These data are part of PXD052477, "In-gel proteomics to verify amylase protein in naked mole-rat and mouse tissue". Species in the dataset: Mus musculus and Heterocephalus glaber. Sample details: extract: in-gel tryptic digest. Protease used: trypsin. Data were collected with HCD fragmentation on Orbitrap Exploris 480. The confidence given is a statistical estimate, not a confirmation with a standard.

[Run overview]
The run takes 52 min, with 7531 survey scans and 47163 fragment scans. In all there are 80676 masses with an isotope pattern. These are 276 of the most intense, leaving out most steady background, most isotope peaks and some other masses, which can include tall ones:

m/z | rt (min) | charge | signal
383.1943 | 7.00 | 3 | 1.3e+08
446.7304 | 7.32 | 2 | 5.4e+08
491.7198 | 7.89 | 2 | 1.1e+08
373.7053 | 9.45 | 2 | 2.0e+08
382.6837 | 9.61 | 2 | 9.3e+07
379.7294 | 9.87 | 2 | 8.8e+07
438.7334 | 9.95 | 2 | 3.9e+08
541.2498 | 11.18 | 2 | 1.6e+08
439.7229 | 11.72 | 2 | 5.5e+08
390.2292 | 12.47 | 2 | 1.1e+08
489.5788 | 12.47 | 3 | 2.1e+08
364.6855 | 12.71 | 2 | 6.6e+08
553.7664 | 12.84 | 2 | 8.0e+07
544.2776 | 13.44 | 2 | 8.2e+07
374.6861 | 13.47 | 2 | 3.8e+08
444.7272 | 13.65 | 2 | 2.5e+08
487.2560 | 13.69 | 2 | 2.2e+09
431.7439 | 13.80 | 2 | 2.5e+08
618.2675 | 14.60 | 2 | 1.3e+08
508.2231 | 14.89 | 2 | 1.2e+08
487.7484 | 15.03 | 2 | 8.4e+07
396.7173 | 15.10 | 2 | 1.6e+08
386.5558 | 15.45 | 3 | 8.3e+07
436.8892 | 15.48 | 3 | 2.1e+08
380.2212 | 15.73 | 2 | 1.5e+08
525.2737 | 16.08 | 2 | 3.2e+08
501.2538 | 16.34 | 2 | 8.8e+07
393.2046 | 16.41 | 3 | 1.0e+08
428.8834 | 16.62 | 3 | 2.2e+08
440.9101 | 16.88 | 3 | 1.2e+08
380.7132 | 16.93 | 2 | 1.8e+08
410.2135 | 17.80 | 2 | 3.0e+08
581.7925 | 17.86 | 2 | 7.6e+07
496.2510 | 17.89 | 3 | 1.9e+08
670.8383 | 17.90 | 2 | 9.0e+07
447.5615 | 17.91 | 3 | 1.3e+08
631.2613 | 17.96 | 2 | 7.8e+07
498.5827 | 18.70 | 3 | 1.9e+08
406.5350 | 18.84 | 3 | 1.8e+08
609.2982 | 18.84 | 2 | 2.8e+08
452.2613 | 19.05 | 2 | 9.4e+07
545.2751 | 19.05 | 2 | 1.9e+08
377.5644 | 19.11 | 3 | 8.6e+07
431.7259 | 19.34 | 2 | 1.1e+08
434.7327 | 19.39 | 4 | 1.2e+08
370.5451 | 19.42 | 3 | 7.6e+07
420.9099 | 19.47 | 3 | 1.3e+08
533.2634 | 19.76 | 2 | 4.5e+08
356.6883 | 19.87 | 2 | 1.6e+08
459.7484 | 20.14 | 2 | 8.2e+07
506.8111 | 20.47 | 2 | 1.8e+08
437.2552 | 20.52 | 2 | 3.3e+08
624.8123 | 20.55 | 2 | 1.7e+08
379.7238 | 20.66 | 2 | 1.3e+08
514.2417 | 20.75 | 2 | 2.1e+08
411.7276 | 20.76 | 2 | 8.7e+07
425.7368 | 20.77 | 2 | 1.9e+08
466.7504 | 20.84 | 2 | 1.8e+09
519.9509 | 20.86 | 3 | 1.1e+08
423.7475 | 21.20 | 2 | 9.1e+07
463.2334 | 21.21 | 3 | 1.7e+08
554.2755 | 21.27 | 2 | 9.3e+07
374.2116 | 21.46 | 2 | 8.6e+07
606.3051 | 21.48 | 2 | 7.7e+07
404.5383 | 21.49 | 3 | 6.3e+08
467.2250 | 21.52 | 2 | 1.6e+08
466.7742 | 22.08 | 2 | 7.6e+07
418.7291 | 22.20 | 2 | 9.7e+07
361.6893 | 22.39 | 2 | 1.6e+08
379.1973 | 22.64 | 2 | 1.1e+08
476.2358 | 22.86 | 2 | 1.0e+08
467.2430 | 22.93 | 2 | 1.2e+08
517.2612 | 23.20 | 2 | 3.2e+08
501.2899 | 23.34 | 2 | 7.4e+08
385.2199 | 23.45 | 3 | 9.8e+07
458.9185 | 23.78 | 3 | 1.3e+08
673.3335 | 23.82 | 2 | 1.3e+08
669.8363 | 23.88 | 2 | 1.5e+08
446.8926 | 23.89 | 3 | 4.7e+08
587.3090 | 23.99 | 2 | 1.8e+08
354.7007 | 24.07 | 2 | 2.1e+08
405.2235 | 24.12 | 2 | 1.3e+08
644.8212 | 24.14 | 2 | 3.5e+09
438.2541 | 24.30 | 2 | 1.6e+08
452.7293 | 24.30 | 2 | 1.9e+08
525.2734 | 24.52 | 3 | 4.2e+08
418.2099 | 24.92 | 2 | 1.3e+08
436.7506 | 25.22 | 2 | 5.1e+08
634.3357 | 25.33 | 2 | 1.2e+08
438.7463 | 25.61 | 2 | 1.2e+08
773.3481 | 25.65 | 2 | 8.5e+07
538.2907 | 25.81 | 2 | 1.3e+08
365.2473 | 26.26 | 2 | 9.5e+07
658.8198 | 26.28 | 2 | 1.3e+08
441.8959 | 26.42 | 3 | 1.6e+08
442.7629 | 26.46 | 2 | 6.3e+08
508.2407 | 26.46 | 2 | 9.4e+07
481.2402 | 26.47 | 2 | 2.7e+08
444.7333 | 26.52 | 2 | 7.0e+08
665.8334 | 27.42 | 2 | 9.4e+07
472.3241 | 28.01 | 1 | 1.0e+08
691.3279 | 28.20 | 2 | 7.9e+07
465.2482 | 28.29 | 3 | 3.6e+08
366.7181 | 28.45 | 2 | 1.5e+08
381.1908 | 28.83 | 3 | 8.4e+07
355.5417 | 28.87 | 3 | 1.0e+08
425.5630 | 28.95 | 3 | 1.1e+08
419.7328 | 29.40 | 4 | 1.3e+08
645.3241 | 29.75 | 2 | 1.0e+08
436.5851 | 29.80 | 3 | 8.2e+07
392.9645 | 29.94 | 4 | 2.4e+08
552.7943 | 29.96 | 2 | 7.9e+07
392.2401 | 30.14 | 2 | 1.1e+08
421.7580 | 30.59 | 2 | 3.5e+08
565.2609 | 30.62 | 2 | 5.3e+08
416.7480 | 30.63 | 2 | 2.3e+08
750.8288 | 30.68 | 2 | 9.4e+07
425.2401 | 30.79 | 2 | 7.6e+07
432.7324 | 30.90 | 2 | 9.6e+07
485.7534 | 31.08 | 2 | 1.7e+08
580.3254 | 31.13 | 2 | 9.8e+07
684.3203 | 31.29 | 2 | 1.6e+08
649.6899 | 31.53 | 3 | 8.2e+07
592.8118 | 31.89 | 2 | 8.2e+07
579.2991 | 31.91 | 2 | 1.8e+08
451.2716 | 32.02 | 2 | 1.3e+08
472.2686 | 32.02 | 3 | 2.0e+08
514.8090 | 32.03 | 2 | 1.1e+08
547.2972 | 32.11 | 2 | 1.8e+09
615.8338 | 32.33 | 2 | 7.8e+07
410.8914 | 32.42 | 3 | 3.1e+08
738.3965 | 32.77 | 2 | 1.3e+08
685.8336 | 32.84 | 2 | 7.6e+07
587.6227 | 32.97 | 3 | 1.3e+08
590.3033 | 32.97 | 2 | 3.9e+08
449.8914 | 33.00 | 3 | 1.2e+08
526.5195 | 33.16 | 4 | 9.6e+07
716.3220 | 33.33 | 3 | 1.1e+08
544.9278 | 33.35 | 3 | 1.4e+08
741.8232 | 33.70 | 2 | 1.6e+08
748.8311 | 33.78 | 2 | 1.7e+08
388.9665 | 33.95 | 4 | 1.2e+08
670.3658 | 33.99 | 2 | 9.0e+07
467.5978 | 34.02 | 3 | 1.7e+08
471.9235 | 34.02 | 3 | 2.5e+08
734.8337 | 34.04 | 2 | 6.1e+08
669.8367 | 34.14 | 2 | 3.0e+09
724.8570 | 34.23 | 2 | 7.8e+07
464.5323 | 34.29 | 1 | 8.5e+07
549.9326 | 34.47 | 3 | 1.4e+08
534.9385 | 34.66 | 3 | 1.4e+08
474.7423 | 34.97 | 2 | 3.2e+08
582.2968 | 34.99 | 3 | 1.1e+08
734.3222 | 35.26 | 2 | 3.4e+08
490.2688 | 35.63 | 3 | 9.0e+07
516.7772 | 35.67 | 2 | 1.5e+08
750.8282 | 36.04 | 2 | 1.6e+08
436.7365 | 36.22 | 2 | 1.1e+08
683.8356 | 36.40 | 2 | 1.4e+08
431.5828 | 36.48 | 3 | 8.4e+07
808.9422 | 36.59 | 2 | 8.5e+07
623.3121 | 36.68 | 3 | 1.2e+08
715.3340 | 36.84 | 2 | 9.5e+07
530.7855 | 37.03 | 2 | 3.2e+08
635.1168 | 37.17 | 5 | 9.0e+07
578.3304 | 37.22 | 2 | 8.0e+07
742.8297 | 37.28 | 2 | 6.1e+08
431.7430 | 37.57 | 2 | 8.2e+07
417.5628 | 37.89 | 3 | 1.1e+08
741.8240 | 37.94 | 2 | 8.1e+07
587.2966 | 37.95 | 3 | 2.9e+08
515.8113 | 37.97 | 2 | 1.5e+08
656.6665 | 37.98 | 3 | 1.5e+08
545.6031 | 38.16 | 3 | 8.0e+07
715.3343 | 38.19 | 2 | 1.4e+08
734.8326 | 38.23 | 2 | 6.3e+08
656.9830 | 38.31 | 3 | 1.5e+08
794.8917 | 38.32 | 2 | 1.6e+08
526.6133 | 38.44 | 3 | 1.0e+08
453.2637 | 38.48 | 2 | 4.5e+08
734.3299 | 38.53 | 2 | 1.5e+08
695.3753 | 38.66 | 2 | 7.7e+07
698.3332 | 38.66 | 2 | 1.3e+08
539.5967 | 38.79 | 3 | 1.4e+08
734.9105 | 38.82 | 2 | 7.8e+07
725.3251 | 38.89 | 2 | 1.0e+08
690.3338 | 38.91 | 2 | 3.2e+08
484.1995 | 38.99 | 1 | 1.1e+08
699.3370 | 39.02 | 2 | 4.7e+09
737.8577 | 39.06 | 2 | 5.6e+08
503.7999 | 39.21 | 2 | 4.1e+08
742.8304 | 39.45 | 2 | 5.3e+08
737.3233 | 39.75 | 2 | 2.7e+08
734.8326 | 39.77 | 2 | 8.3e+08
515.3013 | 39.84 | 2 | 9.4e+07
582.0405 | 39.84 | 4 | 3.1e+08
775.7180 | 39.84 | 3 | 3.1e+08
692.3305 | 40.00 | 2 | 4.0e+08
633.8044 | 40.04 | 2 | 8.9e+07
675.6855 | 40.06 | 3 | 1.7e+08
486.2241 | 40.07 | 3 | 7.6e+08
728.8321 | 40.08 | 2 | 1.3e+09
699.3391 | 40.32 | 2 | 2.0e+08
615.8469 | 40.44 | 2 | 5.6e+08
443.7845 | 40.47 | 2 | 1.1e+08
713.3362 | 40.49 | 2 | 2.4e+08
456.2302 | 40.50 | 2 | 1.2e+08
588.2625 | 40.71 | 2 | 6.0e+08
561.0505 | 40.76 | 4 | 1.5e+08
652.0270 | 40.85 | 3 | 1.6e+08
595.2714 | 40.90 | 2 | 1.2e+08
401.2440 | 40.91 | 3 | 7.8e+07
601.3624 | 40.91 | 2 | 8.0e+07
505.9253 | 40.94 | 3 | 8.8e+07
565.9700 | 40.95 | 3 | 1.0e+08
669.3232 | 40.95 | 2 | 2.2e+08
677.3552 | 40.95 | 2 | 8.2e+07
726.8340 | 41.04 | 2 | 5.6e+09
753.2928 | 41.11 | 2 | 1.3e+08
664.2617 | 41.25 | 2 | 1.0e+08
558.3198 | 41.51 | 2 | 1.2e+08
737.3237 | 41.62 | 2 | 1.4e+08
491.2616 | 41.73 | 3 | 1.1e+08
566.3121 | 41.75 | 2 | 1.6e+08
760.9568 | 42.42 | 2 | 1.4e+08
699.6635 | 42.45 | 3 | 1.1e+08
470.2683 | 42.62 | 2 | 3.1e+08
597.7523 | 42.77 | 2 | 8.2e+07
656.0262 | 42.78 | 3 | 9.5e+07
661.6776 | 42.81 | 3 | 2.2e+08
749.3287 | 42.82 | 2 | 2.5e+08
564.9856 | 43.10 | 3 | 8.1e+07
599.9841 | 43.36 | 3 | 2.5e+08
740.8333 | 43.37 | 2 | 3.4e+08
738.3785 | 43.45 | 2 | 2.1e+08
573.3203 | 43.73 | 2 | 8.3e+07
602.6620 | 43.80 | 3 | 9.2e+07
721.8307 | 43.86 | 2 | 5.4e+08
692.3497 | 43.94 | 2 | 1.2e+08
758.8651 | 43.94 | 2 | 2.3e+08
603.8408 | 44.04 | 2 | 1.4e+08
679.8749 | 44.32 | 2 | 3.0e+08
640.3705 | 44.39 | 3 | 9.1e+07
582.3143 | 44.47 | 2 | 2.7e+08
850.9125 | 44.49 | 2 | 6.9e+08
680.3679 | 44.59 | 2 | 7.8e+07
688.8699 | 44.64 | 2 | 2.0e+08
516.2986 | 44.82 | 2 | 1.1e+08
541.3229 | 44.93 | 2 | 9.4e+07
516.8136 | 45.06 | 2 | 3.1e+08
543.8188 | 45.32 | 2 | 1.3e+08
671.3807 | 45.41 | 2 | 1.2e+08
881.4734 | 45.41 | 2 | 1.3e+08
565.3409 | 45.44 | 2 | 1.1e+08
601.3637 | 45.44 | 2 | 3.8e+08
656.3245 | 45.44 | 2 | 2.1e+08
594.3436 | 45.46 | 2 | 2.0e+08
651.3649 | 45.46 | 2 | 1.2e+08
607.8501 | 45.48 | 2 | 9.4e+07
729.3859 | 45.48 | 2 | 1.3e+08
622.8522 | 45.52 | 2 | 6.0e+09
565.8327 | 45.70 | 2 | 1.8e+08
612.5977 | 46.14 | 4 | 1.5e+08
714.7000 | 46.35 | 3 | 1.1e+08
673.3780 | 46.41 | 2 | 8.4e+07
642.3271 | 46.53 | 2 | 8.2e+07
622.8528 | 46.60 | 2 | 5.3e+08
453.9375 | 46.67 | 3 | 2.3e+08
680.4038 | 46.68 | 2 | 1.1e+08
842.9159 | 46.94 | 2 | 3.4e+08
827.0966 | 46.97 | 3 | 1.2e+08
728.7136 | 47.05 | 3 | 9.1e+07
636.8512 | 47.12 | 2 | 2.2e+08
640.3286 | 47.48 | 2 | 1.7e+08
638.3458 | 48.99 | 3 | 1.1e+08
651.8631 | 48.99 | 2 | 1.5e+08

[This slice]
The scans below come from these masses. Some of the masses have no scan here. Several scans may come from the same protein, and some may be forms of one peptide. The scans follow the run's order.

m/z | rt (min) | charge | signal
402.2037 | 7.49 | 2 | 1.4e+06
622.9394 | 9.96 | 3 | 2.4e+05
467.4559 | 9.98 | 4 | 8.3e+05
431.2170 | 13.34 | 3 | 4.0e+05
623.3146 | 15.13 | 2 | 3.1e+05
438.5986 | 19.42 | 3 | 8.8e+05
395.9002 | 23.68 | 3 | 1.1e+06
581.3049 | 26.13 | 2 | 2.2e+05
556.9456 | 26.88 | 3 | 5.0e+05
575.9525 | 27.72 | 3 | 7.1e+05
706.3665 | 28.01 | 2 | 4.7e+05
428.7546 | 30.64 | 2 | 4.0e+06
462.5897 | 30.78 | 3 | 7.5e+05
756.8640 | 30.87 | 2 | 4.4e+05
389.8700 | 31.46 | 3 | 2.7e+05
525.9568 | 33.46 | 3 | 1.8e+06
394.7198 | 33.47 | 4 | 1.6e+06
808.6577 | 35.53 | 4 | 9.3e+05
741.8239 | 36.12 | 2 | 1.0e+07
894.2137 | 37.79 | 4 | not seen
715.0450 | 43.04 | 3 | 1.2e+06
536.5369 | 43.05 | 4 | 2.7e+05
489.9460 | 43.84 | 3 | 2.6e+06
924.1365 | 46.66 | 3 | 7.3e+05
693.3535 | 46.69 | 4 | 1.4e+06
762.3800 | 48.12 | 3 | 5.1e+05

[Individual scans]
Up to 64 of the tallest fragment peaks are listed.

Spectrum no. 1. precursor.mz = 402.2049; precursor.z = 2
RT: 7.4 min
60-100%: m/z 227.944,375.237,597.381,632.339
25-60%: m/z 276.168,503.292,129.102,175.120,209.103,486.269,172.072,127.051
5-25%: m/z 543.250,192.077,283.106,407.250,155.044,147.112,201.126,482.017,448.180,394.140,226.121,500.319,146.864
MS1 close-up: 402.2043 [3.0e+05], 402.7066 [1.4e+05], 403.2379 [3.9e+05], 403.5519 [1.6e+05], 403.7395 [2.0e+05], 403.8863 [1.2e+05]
Fragment assignments: b2-NH3 155.044; b2 172.072; y1 175.120; int(VT) 201.126; y2 276.168; b3-H2O 283.106; y3 375.237; y4-NH3 486.269; y4 503.292; y5 632.339
Proposed peptide: GNEQVTR
How sure: 0.99

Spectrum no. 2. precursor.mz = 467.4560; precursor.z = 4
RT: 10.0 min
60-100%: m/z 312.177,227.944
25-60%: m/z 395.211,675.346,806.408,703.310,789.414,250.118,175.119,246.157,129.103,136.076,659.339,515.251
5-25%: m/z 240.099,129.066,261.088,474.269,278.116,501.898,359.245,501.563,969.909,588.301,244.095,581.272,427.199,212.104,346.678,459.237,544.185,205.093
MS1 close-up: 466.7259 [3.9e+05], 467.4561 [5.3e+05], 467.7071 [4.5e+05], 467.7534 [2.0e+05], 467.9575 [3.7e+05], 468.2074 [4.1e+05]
Fragment assignments: Imm-Y 136.076; y1 175.119; int(DQ) 244.095; a2 250.118; b2-NH3 261.088; b2 278.116; y2 312.177; y5++ 346.678; y6++ 395.211; y3 427.199; y12+++ 501.563; y12+++ isotope 501.898; y8-NH3++ 515.251; y9++ 581.272; y11++ 703.310; y6 789.414
Proposed peptide: NYSPDEDQEPHKDHR
How sure: 0.99

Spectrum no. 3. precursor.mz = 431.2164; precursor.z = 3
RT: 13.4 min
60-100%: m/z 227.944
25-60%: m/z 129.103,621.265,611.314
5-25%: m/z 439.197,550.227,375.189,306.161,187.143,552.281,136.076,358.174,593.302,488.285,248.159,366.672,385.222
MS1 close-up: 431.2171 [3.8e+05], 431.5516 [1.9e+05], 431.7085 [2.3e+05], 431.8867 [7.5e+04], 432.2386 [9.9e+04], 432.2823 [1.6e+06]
Fragment assignments: y1-H2O 129.103; Imm-Y 136.076; y2 248.159; y5++ 306.161; y3 385.222; b3 439.197; b4-CH4SO 488.285; b4 552.281; y5-H2O 593.302; y5 611.314
Proposed peptide: KM[Oxidation]YLEPEHTK
How sure: 0.99

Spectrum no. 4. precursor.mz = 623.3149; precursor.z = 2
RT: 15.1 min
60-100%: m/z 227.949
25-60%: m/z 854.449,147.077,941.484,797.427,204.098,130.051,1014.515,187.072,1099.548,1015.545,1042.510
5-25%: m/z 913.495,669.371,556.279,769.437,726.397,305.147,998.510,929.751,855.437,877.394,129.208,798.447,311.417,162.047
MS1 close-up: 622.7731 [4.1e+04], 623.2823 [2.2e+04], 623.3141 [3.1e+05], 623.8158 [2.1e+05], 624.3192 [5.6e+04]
Fragment assignments: y1-NH3 130.051; y1 147.077; y2-NH3 187.072; y2 204.098; y3 305.147; b5 556.279; b6 669.371; b7 726.397; a8 769.437; b8 797.427; b9 854.449; b10 941.484; b12 1099.548
Proposed peptide: AQRAELGAGSTGQ
How sure: 0.99

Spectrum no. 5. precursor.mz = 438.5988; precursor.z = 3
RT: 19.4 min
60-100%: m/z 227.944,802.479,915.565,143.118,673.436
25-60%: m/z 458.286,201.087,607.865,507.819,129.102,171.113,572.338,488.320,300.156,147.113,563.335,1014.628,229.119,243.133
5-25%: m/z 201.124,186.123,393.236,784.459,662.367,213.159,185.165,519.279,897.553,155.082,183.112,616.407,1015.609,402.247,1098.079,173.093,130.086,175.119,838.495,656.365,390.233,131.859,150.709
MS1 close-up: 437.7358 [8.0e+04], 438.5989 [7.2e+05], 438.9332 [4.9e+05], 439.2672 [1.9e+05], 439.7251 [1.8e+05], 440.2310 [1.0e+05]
Fragment assignments: y1-H2O 129.102; y1-NH3 130.086; a2 143.118; y1 147.113; b2 171.113; int(AE-CO) 173.093; int(VL-CO) 185.165; int(GK) 186.123; int(AE) 201.087; int(EV-CO) 201.124; int(VL) 213.159; int(EV) 229.119; int(LE) 243.133; b3 300.156; y9++ 458.286; y5 488.320; y10++ 507.819; y11-H2O++ 563.335; y11++ 572.338; y12++ 607.865; y7 673.436; y8 802.479; y9-H2O 897.553; y9 915.565; y10 1014.628
Proposed peptide: VAEVLEGKGVGKK
How sure: 0.99

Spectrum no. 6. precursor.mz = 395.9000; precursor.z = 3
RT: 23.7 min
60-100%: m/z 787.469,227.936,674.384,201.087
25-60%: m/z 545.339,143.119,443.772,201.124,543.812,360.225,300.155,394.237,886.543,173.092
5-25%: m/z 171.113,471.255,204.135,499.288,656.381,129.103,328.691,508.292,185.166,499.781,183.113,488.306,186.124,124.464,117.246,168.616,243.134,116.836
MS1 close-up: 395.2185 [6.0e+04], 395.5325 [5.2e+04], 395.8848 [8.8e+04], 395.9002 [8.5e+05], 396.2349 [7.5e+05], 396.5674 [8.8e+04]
Against scan 5, this peptide measures about 128.10 Da lighter. Shared peaks include that scan's b2 and b3. Shifted by that mass, divided by the ion's charge: that scan's y5 to 360.225 (y4 here), y7 to 545.339 (y6 here), y8 to 674.384 (y7 here), y9 to 787.469 (y8 here), y9++ to 394.237 (y8++ here).
Fragment assignments: y1-H2O 129.103; a2 143.119; b2 171.113; int(AE-CO) 173.092; y2-H2O 186.124; int(AE) 201.087; y2 204.135; int(LE) 243.134; b3 300.155; y7-H2O++ 328.691; y4 360.225; y8++ 394.237; y9++ 443.772; y10-H2O++ 499.288; y10-NH3++ 499.781; y10++ 508.292; y11++ 543.812; y6 545.339; y7 674.384; y8 787.469; y9 886.543
Proposed peptide: VAEVLEGKGVGK
How sure: 0.99

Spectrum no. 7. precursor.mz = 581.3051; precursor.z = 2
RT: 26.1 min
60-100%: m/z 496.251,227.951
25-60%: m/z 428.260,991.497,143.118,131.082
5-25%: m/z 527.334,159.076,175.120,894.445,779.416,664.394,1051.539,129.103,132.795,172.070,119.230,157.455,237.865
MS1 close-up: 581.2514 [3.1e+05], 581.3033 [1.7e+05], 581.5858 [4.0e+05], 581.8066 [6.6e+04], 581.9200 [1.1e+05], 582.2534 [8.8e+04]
Fragment assignments: a2 143.118; y1 175.120; y4 428.260; y9++ 496.251; y5 527.334; y6 664.394; y7 779.416; y8 894.445; y9 991.497
Proposed peptide: GLPDDHVGPVR
How sure: 0.99

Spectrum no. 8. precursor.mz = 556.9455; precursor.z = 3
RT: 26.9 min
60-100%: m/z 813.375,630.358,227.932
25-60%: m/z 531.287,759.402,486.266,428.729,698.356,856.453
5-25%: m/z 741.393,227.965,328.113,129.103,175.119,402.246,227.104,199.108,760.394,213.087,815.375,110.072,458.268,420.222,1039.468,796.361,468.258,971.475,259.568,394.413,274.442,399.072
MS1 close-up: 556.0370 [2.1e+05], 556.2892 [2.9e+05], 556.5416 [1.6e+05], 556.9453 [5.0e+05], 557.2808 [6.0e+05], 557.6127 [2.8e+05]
Fragment assignments: y1 175.119; int(PE-CO) 199.108; int(PD) 213.087; int(PE) 227.104; int(PDD) 328.113; y3 402.246; y7++ 428.729; b4-H2O 468.258; b4 486.266; y4 531.287; y5 630.358; y6-H2O 741.393; y6 759.402; b7 813.375; y7 856.453; y8 971.475; b9 1039.468
Proposed peptide: RELSPDDPEVEQVR
How sure: 0.99

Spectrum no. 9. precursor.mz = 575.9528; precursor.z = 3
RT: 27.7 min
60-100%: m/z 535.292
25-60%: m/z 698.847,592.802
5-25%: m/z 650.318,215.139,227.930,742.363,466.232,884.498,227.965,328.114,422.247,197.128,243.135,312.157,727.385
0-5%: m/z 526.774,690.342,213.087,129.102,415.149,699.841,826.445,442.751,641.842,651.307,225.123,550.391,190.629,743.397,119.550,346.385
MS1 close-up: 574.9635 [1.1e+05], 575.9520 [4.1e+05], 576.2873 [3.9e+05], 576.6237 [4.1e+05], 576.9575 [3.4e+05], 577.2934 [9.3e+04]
Fragment assignments: int(PD) 213.087; a2 215.139; b2-H2O 225.123; b2 243.135; b3-H2O 312.157; int(PDD) 328.114; int(SPDD) 415.149; y7++ 422.247; y12+++ 466.232; y9-NH3++ 526.774; y9++ 535.292; y10++ 592.802; y11++ 650.318; y12++ 698.847; y6-NH3 727.385; y13++ 742.363
Proposed peptide: ELSPDDPEVEQVRGR
How sure: 0.90

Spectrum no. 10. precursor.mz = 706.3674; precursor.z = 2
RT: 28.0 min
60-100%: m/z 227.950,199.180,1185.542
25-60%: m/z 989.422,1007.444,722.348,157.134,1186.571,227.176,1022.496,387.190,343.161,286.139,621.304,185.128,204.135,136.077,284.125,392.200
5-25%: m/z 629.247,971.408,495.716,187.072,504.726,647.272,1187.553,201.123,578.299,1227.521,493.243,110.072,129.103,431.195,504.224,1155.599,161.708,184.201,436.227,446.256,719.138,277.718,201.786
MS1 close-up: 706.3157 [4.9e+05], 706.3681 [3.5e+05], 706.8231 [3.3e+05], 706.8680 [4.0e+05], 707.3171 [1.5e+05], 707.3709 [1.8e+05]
Fragment assignments: no ion series assigned
Proposed peptide: unidentified

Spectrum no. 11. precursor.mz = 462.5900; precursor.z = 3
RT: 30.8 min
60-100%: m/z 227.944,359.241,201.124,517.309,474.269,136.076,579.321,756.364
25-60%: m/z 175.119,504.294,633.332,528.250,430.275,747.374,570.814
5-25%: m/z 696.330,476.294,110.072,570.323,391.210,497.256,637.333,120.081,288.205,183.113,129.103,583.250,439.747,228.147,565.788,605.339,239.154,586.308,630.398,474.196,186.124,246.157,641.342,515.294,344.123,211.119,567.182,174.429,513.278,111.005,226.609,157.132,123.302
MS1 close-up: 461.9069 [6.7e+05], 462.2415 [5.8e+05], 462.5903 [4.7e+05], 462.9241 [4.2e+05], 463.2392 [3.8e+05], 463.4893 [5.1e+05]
Fragment assignments: y1 175.119; a2 201.124; y2 246.157; y3 359.241; y4 430.275; b4 513.278; y9++ 515.294; y5 517.309; int(QRQD) 528.250; y10-H2O++ 570.323; y10++ 579.321; y6 630.398; b5 641.342; b6 756.364
Proposed peptide: DIQRQDLSAIAR
How sure: 0.99
Further peaks fit a co-eluting peptide: ARYLENYDAIR [z=3] - b2 228.147; y2 288.205; b3 391.210; y4 474.269; b4 504.294; b5 633.332; y5 637.333; b6 747.374

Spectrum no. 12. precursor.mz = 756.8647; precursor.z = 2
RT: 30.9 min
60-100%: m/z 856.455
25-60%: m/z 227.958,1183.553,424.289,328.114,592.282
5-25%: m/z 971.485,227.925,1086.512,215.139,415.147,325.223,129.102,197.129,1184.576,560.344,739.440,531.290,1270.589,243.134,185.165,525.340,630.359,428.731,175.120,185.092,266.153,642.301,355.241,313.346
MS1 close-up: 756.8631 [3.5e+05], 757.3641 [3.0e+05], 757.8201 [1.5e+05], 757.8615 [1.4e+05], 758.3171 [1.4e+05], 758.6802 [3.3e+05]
Against scan 8, this peptide measures about 156.10 Da lighter. Recurring here: scan 8's y1, y4, y5, y7, y7++ and y8.
Fragment assignments: y1 175.120; int(SP) 185.092; a2 215.139; b2 243.134; int(PDD) 328.114; int(SPDD) 415.147; y7++ 428.731; y4 531.290; y10++ 592.282; y5 630.359; y7 856.455; y8 971.485; y9 1086.512; y10 1183.553; y11 1270.589
Proposed peptide: ELSPDDPEVEQVR
How sure: 0.99

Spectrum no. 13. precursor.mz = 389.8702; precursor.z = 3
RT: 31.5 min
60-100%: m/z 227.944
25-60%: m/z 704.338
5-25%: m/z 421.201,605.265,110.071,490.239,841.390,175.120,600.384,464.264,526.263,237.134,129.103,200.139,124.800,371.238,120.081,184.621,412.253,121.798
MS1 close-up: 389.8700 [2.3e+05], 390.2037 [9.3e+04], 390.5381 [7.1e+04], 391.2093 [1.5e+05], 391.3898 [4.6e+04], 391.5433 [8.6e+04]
Fragment assignments: Imm-H 110.071; y1 175.120; a2 200.139; int(VH) 237.134; y6++ 421.201; b4 464.264; y3 490.239; y4 605.265; y5 704.338; y6 841.390
Proposed peptide: VQVHVDWER
How sure: 0.99

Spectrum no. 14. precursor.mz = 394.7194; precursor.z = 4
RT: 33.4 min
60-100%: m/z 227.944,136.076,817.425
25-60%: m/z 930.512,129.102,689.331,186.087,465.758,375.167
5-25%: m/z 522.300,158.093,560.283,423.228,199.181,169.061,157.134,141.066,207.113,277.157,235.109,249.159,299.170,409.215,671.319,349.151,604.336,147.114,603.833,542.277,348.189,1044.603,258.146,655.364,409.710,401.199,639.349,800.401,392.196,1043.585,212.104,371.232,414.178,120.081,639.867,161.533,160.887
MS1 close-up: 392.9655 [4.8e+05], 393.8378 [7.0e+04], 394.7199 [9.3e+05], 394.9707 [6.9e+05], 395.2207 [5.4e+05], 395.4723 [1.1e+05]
Fragment assignments: Imm-F 120.081; y1-H2O 129.102; Imm-Y 136.076; y1 147.114; a2 157.134; int(AN-CO) 158.093; int(AN) 186.087; int(AY-CO) 207.113; int(AY) 235.109; int(YI-CO) 249.159; y2-H2O 258.146; int(YI) 277.157; b3 299.170; int(NAY) 349.151; int(IKE) 371.232; y6++ 409.215; int(EHF) 414.178; y3 423.228; y7++ 465.758; y8++ 522.300; y4-H2O 542.277; y4 560.283; y9++ 603.833; y9++ isotope 604.336; y10++ 639.349; y5-H2O 671.319; y5 689.331; y6-NH3 800.401; y6 817.425; y7 930.512; y8 1043.585
Proposed peptide: IANAYIIKEHFEK
How sure: 0.99

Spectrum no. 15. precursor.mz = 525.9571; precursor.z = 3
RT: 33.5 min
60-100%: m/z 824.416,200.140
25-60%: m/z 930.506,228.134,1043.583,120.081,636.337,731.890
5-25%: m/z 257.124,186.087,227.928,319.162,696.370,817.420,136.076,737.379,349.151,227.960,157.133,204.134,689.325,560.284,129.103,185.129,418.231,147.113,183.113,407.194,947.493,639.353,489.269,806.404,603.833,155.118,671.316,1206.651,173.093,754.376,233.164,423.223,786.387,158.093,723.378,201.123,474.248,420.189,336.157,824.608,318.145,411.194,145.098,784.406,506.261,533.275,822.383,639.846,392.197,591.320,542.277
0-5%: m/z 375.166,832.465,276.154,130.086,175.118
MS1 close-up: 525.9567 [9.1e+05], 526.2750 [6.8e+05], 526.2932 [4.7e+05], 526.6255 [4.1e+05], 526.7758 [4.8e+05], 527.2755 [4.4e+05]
Same neutral mass as scan 14, in a different charge state and at about the same time. The peaks in common include scan 14's y3, y4, y5, y6, y7, y8, y9++ and y10++.
Fragment assignments: Imm-F 120.081; y1-H2O 129.103; y1-NH3 130.086; Imm-Y 136.076; y1 147.113; a2 157.133; b2 185.129; int(ANA) 257.124; y2 276.154; y5-H2O++ 336.157; int(NAY) 349.151; int(ANAY) 420.189; y3 423.223; b5 533.275; y4-H2O 542.277; y4 560.284; y9++ 603.833; y10++ 639.353; y5-H2O 671.316; y5 689.325; y11++ 696.370; y12-NH3++ 723.378; y12++ 731.890; y6 817.420; y7 930.506; y8 1043.583; y9 1206.651
Proposed peptide: IANAYIIKEHFEK
How sure: 0.99
Further peaks fit a co-eluting peptide: NLSTFAVDGK [z=2] - y2 204.134; b2 228.134; y3 319.162; y4 418.231; y5 489.269; y6 636.337; y7 737.379; y8 824.416

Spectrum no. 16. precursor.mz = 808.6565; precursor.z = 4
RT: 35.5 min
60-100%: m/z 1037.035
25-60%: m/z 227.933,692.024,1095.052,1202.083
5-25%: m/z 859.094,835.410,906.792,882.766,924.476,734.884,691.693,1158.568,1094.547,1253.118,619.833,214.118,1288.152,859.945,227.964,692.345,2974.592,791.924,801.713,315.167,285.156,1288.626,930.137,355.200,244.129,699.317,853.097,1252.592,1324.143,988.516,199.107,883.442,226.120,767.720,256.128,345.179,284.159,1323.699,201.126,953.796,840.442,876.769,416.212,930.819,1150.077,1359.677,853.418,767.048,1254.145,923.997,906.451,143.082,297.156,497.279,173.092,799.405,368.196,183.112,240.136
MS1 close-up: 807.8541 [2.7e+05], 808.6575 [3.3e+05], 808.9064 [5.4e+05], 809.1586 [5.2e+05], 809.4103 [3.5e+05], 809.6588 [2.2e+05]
Fragment assignments: int(AA) 143.082; int(TA) 173.092; b2-H2O 183.112; b2 201.126; int(AAA) 214.118; int(APG) 226.120; int(TAA) 244.129; int(PGT) 256.128; b3-H2O 284.159; int(AAAA) 285.156; int(TAAA) 315.167; int(TTAA) 345.179; b4-H2O 355.200; b6-H2O 497.279; y11++ 619.833; y18+++ 691.693; y18+++ isotope 692.024; y13++ 734.884; y21+++ 801.713; y22+++ 835.410; y8 840.442; y23+++ 859.094; y15++ 859.945; y24+++ 882.766; y25+++ 906.451; y25+++ isotope 906.792; y16++ 923.997; y26+++ 930.137; y27+++ 953.796; y17++ 988.516; y18++ 1037.035; y19++ 1094.547; y19++ isotope 1095.052; y20-NH3++ 1150.077; y20++ 1158.568; y21++ 1202.083; y22++ 1252.592; y23++ 1288.152
Proposed peptide: VTTAAAAAATSQDPEQHLTELREPAPGTNQR
How sure: 0.99

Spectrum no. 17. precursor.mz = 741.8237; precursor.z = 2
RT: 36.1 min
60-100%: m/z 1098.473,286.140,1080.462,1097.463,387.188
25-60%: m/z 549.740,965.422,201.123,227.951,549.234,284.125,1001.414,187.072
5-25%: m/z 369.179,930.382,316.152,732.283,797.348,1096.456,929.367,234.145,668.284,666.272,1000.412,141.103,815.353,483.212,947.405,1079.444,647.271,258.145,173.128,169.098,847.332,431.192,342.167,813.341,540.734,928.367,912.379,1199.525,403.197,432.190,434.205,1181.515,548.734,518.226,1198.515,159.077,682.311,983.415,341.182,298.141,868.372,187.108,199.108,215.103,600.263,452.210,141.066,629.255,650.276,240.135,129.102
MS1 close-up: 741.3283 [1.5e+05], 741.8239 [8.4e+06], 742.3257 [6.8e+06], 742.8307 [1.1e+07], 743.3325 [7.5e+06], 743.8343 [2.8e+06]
Fragment assignments: no ion series assigned
Proposed peptide: unknown

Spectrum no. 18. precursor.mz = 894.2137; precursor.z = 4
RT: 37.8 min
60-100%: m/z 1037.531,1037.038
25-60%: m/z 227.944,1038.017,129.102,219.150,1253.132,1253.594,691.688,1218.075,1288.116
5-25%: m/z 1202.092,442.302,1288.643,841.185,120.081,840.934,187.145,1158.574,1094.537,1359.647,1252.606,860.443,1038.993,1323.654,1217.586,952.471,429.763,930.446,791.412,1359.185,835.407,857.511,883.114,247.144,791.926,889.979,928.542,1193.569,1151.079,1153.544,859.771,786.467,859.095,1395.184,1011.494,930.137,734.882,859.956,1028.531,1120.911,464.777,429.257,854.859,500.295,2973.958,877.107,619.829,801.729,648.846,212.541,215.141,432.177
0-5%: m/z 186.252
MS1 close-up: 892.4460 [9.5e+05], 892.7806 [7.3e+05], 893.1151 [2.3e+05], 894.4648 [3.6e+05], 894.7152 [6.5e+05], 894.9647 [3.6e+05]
Relative to scan 16, the neutral mass is about 342.23 Da heavier. Shared peaks include that scan's y19++, y20++, y21++, y21+++, y22++, y22+++, y23+++ and y26+++.
Fragment assignments: a2 187.145; b2 215.141; b9++ 429.257; b4 442.302; b10++ 464.777; b11++ 500.295; y11++ 619.829; y18+++ 691.688; y13++ 734.882; b8 786.467; y14++ 791.412; y21+++ 801.729; y22+++ 835.407; b9 857.511; y23+++ 859.095; y15++ 859.956; b10 928.542; y26+++ 930.137; y18-NH3++ 1028.531; y18++ 1037.038; y18++ isotope 1037.531; y19++ 1094.537; y20++ 1158.574; y21-NH3++ 1193.569; y21++ 1202.092; y22++ 1252.606; y23++ 1288.116; y24++ 1323.654; y25++ 1359.185
Proposed peptide: TIKVTTAAAAAATSQDPEQHLTELREPAPGTNQR
How sure: 0.90

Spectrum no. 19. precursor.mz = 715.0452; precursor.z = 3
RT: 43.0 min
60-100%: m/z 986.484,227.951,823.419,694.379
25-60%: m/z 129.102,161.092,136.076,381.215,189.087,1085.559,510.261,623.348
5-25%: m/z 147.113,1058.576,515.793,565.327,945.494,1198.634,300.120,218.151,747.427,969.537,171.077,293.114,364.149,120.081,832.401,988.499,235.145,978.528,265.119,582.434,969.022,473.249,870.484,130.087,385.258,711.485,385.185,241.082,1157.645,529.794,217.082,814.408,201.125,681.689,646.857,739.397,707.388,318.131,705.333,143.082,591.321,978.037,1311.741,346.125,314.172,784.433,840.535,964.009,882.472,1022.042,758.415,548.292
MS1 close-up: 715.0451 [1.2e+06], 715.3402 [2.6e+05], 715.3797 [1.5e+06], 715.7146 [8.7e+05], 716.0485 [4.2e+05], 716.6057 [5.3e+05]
Fragment assignments: y1-H2O 129.102; y1-NH3 130.087; Imm-Y 136.076; y1 147.113; a2 161.092; b2-H2O 171.077; b2 189.087; y2-NH3 201.125; int(SE) 217.082; y2 218.151; int(YE-CO) 265.119; int(YE) 293.114; b3-H2O 300.120; int(EAL) 314.172; b3 318.131; int(SEE) 346.125; int(YEA) 364.149; y3 381.215; b8++ 473.249; y4 510.261; b9++ 529.794; y5 623.348; y6 694.379; b7-H2O 814.408; y7 823.419; b7 832.401; b8 945.494; y16-H2O++ 969.022; y16++ 978.037; y8 986.484; b9 1058.576; y9 1085.559; b10 1157.645; y10 1198.634; y11 1311.741
Proposed peptide: TSEEEKKLLVYEALEYAK
How sure: 0.99

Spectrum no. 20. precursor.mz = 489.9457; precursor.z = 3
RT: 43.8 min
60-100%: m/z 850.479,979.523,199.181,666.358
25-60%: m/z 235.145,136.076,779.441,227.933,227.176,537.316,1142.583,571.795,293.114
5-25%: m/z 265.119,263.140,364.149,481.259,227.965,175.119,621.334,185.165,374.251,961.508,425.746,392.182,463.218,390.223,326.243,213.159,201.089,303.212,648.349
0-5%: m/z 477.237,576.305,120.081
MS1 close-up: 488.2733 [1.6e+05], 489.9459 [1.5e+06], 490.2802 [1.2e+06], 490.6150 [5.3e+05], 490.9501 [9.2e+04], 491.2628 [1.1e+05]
Fragment assignments: Imm-Y 136.076; y1 175.119; int(LV-CO) 185.165; a2 199.181; int(EA) 201.089; int(LV) 213.159; b2 227.176; int(VY-CO) 235.145; int(VY) 263.140; int(YE-CO) 265.119; int(YE) 293.114; y2 303.212; b3 326.243; int(YEA) 364.149; y3 374.251; y6++ 390.223; int(VYE) 392.182; y7++ 425.746; int(VYEA) 463.218; int(YEAL) 477.237; y8-H2O++ 481.259; y4 537.316; y9++ 571.795; y10++ 621.334; y5-H2O 648.349; y5 666.358; y6 779.441; y7 850.479; y8-H2O 961.508; y8 979.523; y9 1142.583
Proposed peptide: LLVYEALEYAKR
How sure: 0.99

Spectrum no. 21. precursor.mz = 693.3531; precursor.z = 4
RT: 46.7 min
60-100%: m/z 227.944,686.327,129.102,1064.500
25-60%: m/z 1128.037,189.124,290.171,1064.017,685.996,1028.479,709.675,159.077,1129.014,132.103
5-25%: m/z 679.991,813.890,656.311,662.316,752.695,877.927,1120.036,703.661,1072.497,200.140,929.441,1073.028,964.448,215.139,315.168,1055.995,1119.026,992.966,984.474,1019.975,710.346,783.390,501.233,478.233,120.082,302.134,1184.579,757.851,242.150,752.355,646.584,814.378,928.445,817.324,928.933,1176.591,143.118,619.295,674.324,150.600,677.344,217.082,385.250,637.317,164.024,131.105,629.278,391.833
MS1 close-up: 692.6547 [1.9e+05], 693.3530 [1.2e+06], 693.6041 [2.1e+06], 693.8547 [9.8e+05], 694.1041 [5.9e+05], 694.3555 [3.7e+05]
Fragment assignments: y1 132.103; int(TG) 159.077; y2 189.124; b2 200.140; int(LT) 215.139; int(QI) 242.150; y3 290.171; int(TEA) 302.134; b3 315.168; y4-H2O 385.250; b4 478.233; int(EDKQ) 501.233; b16+++ 619.295; b11++ 629.278; b17+++ 662.316; b18+++ 685.996; b18+++ isotope 686.327; b19+++ 709.675; b20+++ 752.355; b20+++ isotope 752.695; b7 783.390; b14++ 813.890; b15++ 877.927; b16++ 928.445; b17++ 992.966; b18-NH3++ 1019.975; b18++ 1028.479; b19++ 1064.017; b20-H2O++ 1119.026; b20++ 1128.037; b21++ 1184.579
Proposed peptide: AKDYPAHTEEDKQIQTEAAQLLTGL
How sure: 0.99

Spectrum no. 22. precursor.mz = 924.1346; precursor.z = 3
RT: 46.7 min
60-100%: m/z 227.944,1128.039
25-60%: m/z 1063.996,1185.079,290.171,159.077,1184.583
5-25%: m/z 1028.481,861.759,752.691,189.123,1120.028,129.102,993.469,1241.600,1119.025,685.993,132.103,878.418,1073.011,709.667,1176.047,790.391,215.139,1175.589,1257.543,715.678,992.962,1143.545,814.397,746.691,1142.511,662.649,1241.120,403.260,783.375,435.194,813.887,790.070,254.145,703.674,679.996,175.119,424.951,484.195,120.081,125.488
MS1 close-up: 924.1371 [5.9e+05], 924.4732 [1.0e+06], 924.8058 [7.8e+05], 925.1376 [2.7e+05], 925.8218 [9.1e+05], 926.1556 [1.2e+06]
Same neutral mass as scan 21, in a different charge state and at about the same time. Shared peaks include scan 21's b17++, b18++, b19++, b20++, b21++, y1, y2 and y3.
Fragment assignments: y1 132.103; int(TG) 159.077; y2 189.123; int(LT) 215.139; y3 290.171; y4 403.260; b7 783.375; b14++ 813.887; b17++ 992.962; b17++ isotope 993.469; b18++ 1028.481; b19++ 1063.996; b20-H2O++ 1119.025; b20++ 1128.039; b10 1142.511; b21-H2O++ 1175.589; b21-NH3++ 1176.047; b21++ 1184.583; b21++ isotope 1185.079; b22++ 1241.120; b11 1257.543
Proposed peptide: AKDYPAHTEEDKQIQTEAAQLLTGL
How sure: 0.99

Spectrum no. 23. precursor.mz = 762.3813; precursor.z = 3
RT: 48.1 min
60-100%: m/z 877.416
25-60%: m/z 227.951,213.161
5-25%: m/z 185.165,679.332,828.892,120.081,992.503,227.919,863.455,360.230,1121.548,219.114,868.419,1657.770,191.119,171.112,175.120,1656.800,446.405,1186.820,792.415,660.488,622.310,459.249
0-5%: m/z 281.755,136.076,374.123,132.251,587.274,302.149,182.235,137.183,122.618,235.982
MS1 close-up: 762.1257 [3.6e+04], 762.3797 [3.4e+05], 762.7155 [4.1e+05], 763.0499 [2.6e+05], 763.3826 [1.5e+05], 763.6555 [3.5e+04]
Fragment assignments: Imm-F 120.081; Imm-Y 136.076; int(LG) 171.112; y1 175.120; a2 185.165; int(FA-CO) 191.119; b2 213.161; int(FA) 219.114; b3 360.230; y3 459.249; y4 622.310; y5 679.332; y6 792.415; y14++ 828.892; y7 863.455; y15-H2O++ 868.419; y15++ 877.416; y8 992.503; y9 1121.548
Proposed peptide: VLFATPPSSTYEEALGYFHR
How sure: 0.99

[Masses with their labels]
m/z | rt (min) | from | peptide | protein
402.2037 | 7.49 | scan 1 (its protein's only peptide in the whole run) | GNEQVTR | Rrp1 (rests on one peptide)
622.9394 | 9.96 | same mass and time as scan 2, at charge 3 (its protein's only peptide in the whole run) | NYSPDEDQEPHKDHR | Abcc3 (rests on one peptide)
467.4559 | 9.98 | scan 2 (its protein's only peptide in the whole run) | NYSPDEDQEPHKDHR | Abcc3 (rests on one peptide)
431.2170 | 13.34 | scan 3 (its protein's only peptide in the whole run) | KM[Oxidation]YLEPEHTK | MOB kinase activator 2 (G5C8K9) (rests on one peptide)
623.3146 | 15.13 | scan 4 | AQRAELGAGSTGQ | LOW QUALITY PROTEIN: alanyl-tRNA editing protein Aarsd1 (A0AAX6RF15)
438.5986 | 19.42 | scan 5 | VAEVLEGKGVGKK | LOW QUALITY PROTEIN: alanyl-tRNA editing protein Aarsd1 (A0AAX6RF15)
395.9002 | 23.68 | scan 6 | VAEVLEGKGVGK | LOW QUALITY PROTEIN: alanyl-tRNA editing protein Aarsd1 (A0AAX6RF15)
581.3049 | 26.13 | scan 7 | GLPDDHVGPVR | LOW QUALITY PROTEIN: alanyl-tRNA editing protein Aarsd1 (A0AAX6RF15)
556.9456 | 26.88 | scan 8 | RELSPDDPEVEQVR | LOW QUALITY PROTEIN: alanyl-tRNA editing protein Aarsd1 (A0AAX6RF15)
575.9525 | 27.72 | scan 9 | ELSPDDPEVEQVRGR | LOW QUALITY PROTEIN: alanyl-tRNA editing protein Aarsd1 (A0AAX6RF15)
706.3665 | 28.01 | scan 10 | unknown | -
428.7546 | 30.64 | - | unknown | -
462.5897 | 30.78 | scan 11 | DIQRQDLSAIAR | COPS7A
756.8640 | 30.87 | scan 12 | ELSPDDPEVEQVR | LOW QUALITY PROTEIN: alanyl-tRNA editing protein Aarsd1 (A0AAX6RF15)
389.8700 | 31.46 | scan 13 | VQVHVDWER | LOW QUALITY PROTEIN: alanyl-tRNA editing protein Aarsd1 (A0AAX6RF15)
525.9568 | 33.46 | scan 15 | IANAYIIKEHFEK | Rmdn1
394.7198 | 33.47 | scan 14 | IANAYIIKEHFEK | Rmdn1
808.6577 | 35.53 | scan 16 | VTTAAAAAATSQDPEQHLTELREPAPGTNQR | COPS7A
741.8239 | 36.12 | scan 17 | unknown | -
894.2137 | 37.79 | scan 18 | TIKVTTAAAAAATSQDPEQHLTELREPAPGTNQR | COPS7A
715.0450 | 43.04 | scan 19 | TSEEEKKLLVYEALEYAK | Rmdn1
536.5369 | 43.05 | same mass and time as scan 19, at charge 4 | TSEEEKKLLVYEALEYAK | Rmdn1
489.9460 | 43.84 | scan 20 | LLVYEALEYAKR | Rmdn1
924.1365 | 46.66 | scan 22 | AKDYPAHTEEDKQIQTEAAQLLTGL | Rmdn1
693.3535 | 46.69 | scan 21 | AKDYPAHTEEDKQIQTEAAQLLTGL | Rmdn1
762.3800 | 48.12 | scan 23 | VLFATPPSSTYEEALGYFHR | Rmdn1

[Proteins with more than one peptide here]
- Scans 4, 5, 6, 7, 8, 9, 12 and 13: 8 peptides of LOW QUALITY PROTEIN: alanyl-tRNA editing protein Aarsd1 (LOC101708260, A0AAX6RF15, Heterocephalus glaber). These scans cover residues 320-328, 398-424, 596-608 and 636-648 of its 648 residues.
- Scans 11, 16 and 18: 3 peptides of COP9 signalosome complex subunit 7a (COPS7A, G5CAQ5, Heterocephalus glaber). These scans cover residues 161-172 and 219-252 of its 275 residues.
- Scans 14, 15, 19, 20, 21, 22 and 23: 5 peptides of Regulator of microtubule dynamics protein 1 (Rmdn1, A0AAX6P2C1, Heterocephalus glaber). These scans cover residues 133-151, 183-195, 230-249 and 285-309 of its 309 residues.